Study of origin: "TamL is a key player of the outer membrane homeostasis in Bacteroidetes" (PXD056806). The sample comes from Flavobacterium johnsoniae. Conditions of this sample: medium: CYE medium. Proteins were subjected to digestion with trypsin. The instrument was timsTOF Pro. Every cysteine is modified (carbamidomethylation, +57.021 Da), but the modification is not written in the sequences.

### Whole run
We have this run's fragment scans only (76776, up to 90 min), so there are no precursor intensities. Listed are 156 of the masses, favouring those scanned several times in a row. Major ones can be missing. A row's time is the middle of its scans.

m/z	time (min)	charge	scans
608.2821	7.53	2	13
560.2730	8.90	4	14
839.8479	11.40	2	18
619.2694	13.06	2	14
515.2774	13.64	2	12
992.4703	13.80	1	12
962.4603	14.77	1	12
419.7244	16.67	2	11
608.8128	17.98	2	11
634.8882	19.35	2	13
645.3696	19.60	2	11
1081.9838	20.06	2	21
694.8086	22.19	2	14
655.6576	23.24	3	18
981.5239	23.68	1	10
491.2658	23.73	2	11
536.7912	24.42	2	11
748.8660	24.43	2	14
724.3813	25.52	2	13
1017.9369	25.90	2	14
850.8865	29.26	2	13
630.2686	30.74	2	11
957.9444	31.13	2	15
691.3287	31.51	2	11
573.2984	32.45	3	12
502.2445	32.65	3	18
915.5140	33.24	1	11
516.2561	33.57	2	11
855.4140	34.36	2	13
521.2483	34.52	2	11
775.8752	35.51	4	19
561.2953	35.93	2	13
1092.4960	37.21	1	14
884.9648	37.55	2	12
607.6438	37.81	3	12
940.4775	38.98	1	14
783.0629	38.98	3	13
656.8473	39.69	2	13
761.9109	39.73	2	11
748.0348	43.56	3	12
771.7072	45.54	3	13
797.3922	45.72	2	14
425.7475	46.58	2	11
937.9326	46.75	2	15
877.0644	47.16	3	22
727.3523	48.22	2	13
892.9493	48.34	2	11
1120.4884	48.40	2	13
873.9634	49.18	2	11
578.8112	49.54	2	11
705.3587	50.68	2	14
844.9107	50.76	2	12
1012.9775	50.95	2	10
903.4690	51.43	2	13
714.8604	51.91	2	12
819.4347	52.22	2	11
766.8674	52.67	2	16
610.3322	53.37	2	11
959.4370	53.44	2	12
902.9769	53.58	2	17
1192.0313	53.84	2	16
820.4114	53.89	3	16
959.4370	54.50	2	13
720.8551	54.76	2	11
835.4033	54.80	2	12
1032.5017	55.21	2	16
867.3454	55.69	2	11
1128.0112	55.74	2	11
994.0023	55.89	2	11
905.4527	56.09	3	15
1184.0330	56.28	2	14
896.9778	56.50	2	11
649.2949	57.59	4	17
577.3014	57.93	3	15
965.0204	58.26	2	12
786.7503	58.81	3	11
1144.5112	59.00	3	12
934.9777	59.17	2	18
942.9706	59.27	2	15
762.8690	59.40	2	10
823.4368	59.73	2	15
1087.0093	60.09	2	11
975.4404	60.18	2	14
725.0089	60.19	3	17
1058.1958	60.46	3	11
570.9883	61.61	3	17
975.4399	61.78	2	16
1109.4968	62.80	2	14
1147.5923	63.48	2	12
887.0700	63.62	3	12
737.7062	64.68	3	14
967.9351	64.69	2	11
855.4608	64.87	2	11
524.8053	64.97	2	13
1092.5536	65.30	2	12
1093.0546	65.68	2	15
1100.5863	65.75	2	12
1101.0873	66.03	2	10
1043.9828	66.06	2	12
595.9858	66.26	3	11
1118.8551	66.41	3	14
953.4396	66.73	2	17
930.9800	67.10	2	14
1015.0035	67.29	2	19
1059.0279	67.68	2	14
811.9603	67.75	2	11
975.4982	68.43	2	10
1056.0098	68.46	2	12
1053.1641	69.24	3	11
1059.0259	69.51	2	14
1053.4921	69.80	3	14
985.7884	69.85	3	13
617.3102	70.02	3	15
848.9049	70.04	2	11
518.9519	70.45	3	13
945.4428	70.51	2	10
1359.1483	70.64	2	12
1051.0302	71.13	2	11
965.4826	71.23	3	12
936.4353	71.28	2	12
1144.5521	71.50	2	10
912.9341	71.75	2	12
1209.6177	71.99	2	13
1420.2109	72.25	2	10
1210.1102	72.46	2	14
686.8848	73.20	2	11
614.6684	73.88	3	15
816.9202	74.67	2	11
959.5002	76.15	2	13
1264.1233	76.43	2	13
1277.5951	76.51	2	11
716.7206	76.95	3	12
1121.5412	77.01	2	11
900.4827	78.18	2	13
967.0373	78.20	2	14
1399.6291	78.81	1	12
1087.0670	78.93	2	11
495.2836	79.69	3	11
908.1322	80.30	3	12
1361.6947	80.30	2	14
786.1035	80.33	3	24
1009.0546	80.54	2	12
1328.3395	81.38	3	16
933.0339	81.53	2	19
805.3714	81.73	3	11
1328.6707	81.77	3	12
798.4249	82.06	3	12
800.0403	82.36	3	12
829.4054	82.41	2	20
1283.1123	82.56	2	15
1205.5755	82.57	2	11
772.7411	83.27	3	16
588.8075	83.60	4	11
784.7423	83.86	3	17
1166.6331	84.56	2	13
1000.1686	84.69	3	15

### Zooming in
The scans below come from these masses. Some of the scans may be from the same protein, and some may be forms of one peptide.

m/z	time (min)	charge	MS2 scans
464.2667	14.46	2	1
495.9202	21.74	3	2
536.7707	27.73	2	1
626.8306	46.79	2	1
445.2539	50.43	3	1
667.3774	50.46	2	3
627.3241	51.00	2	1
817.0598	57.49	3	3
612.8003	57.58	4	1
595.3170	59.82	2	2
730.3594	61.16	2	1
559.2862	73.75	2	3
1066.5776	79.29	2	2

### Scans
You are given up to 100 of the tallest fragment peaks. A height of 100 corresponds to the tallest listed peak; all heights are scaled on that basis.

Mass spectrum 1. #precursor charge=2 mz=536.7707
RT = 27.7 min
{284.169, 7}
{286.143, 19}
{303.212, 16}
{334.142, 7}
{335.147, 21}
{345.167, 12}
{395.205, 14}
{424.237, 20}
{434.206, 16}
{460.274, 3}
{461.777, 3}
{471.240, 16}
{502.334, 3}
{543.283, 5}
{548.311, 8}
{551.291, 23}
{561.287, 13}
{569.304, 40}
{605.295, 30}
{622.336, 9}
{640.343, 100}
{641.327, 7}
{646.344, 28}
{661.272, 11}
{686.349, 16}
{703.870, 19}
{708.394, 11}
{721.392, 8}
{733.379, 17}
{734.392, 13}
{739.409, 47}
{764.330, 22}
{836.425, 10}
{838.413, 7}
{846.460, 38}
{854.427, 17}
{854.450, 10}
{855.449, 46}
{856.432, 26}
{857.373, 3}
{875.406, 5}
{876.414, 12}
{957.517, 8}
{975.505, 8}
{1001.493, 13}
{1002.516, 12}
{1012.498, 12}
Fragment annotation:
284.17  y2 +HK
569.30  y5 +VDA
640.34  y6 +A
739.41  y7 +V
854.43  y8 +D
1001.49  y9 +F
334.14  b3 +AFD
551.29  y5-18
622.34  y6-18
721.39  y7-18
836.43  y8-18
Assignment: AFDVAVDAHK (confidence 90%)

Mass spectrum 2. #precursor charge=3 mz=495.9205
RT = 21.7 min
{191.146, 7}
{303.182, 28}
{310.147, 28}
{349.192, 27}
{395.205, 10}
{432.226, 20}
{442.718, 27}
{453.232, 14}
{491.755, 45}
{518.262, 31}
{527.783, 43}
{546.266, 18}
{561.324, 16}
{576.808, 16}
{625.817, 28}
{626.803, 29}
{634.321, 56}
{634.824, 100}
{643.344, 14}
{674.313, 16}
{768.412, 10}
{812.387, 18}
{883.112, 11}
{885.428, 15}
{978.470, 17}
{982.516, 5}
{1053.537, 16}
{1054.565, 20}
Fragment annotation:
303.18  y2 +QR
432.23  y3 +E
349.19  y5^2 +HK
768.41  y6 +A
982.52  y8 +VD
491.76  y8^2
1053.54  y9 +A
576.81  y10^2 +V
634.32  y11^2 +D
518.26  y9-18^2
625.82  y11-17^2
395.21  int HKE
Assignment: AFDVAVDAHKEQR (confidence 99%)

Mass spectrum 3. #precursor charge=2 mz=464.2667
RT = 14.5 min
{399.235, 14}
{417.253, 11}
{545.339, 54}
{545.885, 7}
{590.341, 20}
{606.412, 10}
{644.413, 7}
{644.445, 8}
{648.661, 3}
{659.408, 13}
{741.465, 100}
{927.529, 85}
Fragment annotation:
417.25  y3 +ELR
545.34  y4 +K
644.41  y5 +V
741.47  y6 +P
399.24  y3-18
927.53  precursor
Assignment: DAPVKELR (confidence 98%)

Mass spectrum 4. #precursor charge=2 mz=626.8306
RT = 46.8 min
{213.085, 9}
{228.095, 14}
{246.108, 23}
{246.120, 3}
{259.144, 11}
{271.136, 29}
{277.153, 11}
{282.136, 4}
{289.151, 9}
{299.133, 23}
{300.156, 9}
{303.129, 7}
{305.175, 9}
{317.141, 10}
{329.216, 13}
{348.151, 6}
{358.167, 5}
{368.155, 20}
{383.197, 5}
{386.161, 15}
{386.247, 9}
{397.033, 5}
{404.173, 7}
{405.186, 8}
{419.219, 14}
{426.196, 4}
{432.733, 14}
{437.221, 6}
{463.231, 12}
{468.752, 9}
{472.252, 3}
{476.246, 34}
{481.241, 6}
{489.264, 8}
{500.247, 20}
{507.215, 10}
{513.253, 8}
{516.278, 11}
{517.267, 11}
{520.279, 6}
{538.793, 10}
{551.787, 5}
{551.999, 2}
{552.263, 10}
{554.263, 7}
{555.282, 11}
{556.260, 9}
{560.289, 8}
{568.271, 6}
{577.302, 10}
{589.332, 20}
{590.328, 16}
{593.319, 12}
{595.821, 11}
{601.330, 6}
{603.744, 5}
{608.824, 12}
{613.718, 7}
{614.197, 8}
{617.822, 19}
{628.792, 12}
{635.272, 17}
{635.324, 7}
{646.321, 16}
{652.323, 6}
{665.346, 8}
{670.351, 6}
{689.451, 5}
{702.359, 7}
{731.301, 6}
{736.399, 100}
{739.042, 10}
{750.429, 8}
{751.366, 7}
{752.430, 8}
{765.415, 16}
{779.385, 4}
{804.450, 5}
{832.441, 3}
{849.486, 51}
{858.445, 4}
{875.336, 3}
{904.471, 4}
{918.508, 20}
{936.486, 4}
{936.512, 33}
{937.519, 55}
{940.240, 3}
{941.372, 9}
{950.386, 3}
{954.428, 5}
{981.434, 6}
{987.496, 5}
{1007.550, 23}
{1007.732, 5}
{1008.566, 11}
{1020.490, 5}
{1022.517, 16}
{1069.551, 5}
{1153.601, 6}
Fragment annotation:
419.22  y4
476.25  y5 +G
589.33  y6 +L
736.40  y7 +F
849.49  y8 +L
936.51  y9 +S
1007.55  y10 +A
246.11  b3 +TGS
317.14  b4 +A
404.17  b5 +S
517.27  b6 +L
832.44  y8-17
918.51  y9-18
538.79  y11-18^2
228.10  b3-18
299.13  b4-18
386.16  b5-18
646.32  b7-18
987.50  b11-18
289.15  a4
489.26  a6
617.82  precursor-18^2
303.13  int GSAS
Assignment: TGSASLFLGNGTK (confidence 99%)

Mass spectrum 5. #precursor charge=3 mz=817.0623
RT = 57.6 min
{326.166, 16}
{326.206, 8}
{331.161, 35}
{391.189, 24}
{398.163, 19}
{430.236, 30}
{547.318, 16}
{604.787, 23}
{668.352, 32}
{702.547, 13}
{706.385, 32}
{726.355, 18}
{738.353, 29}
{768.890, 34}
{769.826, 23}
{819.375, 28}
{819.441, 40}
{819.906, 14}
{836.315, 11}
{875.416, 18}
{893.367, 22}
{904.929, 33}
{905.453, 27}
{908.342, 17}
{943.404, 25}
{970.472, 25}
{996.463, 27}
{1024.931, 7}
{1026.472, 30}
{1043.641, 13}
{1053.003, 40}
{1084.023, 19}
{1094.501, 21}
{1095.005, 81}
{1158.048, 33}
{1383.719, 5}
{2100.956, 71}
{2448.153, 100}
Fragment annotation:
738.35  y6
875.42  y7 +H
668.35  y11^2
768.89  y13^2 +SN
904.93  y16^2 +NSA
2100.96  y18 +YE
1094.50  y19^2 +S
1095.01  y19^2 isotope
Assignment: IFSYENSASNPLIHHPEMAYK as its M+1 isotope (confidence 55%); else IFSYEN(+0.98)SASNPLIHHPEMAYK (confidence 30%)
Deamidation and a 13C precursor both add about 1 Da.

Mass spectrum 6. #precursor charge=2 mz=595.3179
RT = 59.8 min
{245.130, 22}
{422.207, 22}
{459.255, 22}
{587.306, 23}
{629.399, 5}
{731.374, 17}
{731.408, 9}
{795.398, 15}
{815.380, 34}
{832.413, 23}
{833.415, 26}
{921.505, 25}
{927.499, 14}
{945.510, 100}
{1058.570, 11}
Fragment annotation:
731.37  y6
832.41  y7 +T
945.51  y8 +L
1058.57  y9 +I
245.13  b2 +MI
459.26  b4 +LT
815.38  y7-17
927.50  y8-18
Assignment: MILTLNDDVR (confidence 90%)

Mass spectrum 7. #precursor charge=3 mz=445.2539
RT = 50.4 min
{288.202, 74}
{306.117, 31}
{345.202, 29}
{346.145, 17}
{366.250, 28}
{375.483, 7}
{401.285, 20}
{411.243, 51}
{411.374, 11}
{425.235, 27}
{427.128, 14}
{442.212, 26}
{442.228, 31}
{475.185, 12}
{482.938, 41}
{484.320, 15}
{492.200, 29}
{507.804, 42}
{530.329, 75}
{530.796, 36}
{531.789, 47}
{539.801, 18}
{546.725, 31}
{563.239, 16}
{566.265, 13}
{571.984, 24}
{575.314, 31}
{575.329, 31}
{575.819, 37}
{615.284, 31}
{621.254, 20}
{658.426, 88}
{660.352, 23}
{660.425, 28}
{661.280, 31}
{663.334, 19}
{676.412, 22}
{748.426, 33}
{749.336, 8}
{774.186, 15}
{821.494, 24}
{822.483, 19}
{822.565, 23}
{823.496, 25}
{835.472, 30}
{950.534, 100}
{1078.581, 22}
Fragment annotation:
288.20  y2 +LR
401.29  y3 +L
530.33  y4 +E
658.43  y5 +K
821.49  y6 +Y
411.24  y6^2
950.53  y7 +E
1078.58  y8 +Q
539.80  y8^2
575.31  y9^2 +A
530.80  y8-18^2
442.23  int IAQE
575.82  y9^2 isotope
Assignment: AIAQEYKELLR (confidence 99%)

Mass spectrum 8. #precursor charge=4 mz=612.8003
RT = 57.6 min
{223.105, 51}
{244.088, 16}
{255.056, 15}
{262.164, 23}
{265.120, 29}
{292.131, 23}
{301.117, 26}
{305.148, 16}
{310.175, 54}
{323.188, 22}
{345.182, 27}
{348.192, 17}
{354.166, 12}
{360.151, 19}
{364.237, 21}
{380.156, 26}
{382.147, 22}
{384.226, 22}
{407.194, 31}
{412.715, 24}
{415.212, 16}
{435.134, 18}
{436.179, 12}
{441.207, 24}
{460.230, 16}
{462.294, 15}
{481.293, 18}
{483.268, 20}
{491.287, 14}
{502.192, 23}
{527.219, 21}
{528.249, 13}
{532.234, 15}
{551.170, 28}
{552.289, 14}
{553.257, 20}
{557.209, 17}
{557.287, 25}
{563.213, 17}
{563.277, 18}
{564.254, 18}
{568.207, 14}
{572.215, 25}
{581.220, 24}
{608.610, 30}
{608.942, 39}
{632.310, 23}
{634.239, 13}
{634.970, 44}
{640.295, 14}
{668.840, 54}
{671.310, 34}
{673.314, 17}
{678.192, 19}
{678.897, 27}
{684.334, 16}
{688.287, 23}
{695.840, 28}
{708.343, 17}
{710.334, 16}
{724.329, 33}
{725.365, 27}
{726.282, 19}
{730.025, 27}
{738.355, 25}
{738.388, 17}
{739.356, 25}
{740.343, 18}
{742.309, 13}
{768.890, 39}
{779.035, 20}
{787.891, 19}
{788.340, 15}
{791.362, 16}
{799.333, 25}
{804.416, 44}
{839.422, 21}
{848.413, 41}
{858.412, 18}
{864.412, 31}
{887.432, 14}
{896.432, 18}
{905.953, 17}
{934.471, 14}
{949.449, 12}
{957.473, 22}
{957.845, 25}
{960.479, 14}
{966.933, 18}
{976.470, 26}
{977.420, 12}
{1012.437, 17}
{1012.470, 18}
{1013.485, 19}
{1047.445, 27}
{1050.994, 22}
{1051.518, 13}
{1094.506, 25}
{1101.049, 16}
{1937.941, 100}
Fragment annotation:
310.18  y2 +YK
738.36  y6
1012.47  y8 +HH
563.28  y9^2 +I
725.37  y12^2 +NPL
768.89  y13^2 +S
804.42  y14^2 +A
1937.94  y17 +ENS
1050.99  y18^2 +Y
1094.51  y19^2 +S
779.04  y20^3 +F
348.19  b3 +IFS
640.30  b5 +YE
839.42  y15-17^2
896.43  y16-17^2
360.15  int NSAS
364.24  int LIH
Assignment: IFSYENSASNPLIHHPEMAYK (confidence 99%)

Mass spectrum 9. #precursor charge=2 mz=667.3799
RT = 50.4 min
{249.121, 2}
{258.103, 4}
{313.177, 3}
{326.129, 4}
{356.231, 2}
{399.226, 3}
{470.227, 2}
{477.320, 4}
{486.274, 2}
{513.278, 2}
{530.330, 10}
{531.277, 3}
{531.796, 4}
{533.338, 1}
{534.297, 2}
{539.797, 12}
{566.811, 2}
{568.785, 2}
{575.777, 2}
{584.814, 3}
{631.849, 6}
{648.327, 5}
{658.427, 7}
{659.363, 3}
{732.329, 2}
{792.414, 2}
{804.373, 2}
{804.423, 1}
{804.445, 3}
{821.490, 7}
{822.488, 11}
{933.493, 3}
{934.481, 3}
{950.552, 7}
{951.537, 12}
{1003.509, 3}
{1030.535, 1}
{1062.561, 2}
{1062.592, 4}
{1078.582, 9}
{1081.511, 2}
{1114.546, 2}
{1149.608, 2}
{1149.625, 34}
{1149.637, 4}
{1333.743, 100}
Same neutral mass as scan 7, in a different charge state and at about the same time. The peaks in common include scan 7's y4, y5, y6, y8 and y8^2.
Fragment annotation:
530.33  y4
658.43  y5 +K
821.49  y6 +Y
1078.58  y8 +QE
539.80  y8^2
1149.63  y9 +A
631.85  y10^2 +I
804.42  b7
933.49  y7-17
531.28  y8-17^2
566.81  y9-17^2
1333.74  precursor
Assignment: AIAQEYKELLR (confidence 99%)

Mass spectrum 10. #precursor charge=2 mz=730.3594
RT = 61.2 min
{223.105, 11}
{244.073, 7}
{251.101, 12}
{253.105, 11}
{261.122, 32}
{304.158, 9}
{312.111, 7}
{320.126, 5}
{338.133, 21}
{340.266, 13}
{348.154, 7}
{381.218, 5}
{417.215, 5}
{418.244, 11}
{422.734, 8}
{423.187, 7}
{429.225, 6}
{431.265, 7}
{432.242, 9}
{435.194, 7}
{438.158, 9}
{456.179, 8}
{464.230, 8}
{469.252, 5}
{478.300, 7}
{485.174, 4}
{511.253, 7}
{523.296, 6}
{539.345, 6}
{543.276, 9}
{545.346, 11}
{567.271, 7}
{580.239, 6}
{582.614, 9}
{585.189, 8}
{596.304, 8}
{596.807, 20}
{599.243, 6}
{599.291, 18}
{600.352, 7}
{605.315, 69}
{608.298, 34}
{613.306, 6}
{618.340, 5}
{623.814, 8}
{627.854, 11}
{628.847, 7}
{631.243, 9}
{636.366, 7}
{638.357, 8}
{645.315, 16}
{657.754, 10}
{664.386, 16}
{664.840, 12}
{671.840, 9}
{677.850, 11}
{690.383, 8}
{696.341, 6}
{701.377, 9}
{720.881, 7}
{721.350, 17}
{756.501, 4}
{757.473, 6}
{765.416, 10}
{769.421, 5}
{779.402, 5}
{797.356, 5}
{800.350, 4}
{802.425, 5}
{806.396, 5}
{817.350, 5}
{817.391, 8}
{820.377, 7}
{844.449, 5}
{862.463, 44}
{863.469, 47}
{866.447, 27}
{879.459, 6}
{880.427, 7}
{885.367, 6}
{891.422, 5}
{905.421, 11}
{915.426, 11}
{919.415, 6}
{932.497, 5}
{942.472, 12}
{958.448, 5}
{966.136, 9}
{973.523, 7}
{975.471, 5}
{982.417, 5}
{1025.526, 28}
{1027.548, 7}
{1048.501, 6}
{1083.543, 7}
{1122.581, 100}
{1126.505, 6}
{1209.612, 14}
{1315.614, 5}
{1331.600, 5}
Fragment annotation:
478.30  y4
664.39  y5 +W
779.40  y6 +D
608.30  y10^2
664.84  y11^2 +L
567.27  b5
982.42  b8 +NDW
599.29  y10-18^2
721.35  precursor-18^2
Assignment: MLHNANDWFAIK (confidence 90%)

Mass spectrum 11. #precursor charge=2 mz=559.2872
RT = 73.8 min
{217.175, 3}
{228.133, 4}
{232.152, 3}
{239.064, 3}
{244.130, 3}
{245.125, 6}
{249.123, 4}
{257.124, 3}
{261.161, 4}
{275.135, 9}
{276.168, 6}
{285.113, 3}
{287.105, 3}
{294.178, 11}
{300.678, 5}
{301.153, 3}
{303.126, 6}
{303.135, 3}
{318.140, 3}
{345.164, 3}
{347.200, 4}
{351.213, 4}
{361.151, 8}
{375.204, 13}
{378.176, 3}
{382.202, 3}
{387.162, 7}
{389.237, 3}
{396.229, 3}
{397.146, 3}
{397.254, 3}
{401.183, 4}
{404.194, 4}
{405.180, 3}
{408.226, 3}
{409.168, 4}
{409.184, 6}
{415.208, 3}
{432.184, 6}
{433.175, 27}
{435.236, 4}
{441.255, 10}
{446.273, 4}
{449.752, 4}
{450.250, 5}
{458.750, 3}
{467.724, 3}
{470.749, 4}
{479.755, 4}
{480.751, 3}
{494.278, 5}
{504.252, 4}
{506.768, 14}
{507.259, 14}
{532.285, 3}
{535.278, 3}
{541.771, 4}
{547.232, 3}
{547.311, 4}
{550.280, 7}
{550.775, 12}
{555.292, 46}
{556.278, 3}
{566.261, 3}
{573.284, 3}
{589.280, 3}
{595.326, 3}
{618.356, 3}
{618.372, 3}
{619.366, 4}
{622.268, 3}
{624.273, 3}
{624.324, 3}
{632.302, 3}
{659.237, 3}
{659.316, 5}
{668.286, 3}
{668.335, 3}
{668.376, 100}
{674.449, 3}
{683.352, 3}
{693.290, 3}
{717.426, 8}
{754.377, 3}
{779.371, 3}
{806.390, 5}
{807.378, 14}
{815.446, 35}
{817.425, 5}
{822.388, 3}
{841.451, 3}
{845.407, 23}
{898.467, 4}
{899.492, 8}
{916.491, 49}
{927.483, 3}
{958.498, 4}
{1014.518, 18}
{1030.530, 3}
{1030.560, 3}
Fragment annotation:
294.18  y2 +FK
555.29  y4 +NF
668.38  y5 +I
815.45  y6 +F
408.23  y6^2
916.49  y7 +T
458.75  y7^2
1030.53  y8 +N
303.13  b3 +SNT
506.77  y8-18^2
507.26  y8-17^2
432.18  b4-18
433.18  b4-17
659.32  b6-18
806.39  b7-18
275.14  a3
550.28  precursor-18^2
550.78  precursor-17^2
228.13  int IN
249.12  int TF
261.16  int FI
375.20  int FIN
409.18  int NFF
Assignment: SNTFINFFK (confidence 99%)
Probably co-isolated: RPELDAYLVATSIAR, 3+, precursor 558.98. Ions: y4 446.27, y6 618.36, y7 717.43, b8 958.50

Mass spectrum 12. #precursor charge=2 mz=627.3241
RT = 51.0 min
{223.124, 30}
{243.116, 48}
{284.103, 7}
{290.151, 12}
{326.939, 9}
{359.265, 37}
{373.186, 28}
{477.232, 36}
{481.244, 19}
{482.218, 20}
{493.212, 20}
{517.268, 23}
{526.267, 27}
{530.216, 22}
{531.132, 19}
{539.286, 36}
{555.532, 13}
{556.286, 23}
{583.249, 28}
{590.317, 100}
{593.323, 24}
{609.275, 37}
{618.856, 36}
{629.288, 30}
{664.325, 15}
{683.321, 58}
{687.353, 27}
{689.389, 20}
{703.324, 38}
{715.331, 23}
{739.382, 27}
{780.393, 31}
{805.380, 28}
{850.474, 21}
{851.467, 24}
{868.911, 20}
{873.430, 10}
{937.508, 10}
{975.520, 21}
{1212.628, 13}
Against scan 4, the neutral mass is about 0.99 Da heavier. The peaks in common include scan 4's b6. Moved by the same mass: scan 4's y5 to 477.23, y6 to 590.32, y8 to 850.47, y9 to 937.51.
Fragment annotation:
477.23  y5
590.32  y6 +L
850.47  y8 +LF
937.51  y9 +S
517.27  b6
664.33  b7 +F
539.29  y11-18^2
Assignment: TGSASLFLGN(+0.98)GTK (confidence 55%)

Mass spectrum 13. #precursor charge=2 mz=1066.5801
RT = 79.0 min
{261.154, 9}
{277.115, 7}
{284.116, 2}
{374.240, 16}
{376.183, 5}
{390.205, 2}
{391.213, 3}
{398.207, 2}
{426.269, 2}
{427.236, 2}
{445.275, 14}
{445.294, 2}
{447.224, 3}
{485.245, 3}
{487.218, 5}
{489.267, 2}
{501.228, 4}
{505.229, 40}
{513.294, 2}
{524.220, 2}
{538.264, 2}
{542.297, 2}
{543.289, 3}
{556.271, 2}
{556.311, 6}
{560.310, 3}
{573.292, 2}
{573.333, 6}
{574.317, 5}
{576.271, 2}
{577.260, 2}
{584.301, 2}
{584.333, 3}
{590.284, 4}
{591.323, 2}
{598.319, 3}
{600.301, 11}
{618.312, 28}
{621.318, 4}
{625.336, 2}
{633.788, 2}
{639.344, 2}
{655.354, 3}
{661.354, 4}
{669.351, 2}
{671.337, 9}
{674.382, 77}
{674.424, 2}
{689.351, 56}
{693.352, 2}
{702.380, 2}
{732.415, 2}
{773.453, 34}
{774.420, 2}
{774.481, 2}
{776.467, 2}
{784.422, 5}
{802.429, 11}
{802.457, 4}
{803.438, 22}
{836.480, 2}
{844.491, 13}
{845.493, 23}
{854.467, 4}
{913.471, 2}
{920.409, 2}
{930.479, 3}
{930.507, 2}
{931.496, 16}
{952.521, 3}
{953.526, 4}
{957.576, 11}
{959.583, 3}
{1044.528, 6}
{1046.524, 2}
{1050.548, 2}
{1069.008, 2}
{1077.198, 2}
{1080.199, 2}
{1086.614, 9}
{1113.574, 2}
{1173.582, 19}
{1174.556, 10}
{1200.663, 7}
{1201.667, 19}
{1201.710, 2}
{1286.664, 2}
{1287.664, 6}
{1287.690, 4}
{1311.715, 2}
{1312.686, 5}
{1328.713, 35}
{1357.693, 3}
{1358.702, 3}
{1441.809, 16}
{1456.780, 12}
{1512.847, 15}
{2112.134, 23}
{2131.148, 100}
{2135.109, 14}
Fragment annotation: none
Assignment: no confident match
Part of the spectrum fits: EVFEIALQNEIAVTQAINK, 2+, precursor 1065.58. Ions: y2 261.15, y3 374.24, y4 445.28, b4 505.23, y5 573.33, b5 618.31, y6 674.38, b6 689.35, y7 773.45, b7 802.43, y8 844.49, y9 957.58, y10 1086.61, b10 1173.58, y11 1200.66, b11 1286.66, y12 1328.71, b12 1357.69, y13 1441.81, y14 1512.85

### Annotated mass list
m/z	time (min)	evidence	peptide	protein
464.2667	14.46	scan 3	DAPVKELR	Multicopper oxidase, type 3 (A5FNJ2)
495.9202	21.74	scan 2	AFDVAVDAHKEQR	GTP pyrophosphokinase (A0A1M5PTW2)
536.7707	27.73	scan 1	AFDVAVDAHK	GTP pyrophosphokinase (A0A1M5PTW2)
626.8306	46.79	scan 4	TGSASLFLGNGTK	Multicopper oxidase, type 3 (A5FNJ2)
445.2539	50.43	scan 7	AIAQEYKELLR	GTP pyrophosphokinase (A0A1M5PTW2)
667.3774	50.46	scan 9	AIAQEYKELLR	GTP pyrophosphokinase (A0A1M5PTW2)
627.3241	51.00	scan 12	TGSASLFLGN(+0.98)GTK (uncertain)	Multicopper oxidase, type 3 (A5FNJ2), if the peptide is right
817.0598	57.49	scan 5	IFSYENSASNPLIHHPEMAYK as its M+1 isotope (uncertain)	Multicopper oxidase, type 3 (A5FNJ2)
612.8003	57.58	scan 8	IFSYENSASNPLIHHPEMAYK	Multicopper oxidase, type 3 (A5FNJ2)
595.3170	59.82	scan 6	MILTLNDDVR	GTP pyrophosphokinase (A0A1M5PTW2)
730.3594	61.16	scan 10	MLHNANDWFAIK	Multicopper oxidase, type 3 (A5FNJ2)
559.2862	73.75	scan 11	SNTFINFFK	GTP pyrophosphokinase (A0A1M5PTW2)
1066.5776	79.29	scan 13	unlabelled	-

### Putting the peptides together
- Scans 1, 2, 6, 7, 9 and 11: 5 peptides of GTP pyrophosphokinase (SAMN05444388_10639, A0A1M5PTW2). These scans cover residues 12-22, 39-51, 136-145 and 558-566 of its 740 residues.
- Scans 3, 4, 5, 8 and 10: 4 peptides of Multicopper oxidase, type 3 (Fjoh_0192, A5FNJ2). These scans cover residues 174-185, 315-327, 429-436 and 543-563 of its 746 residues. Scan 12 may belong here too.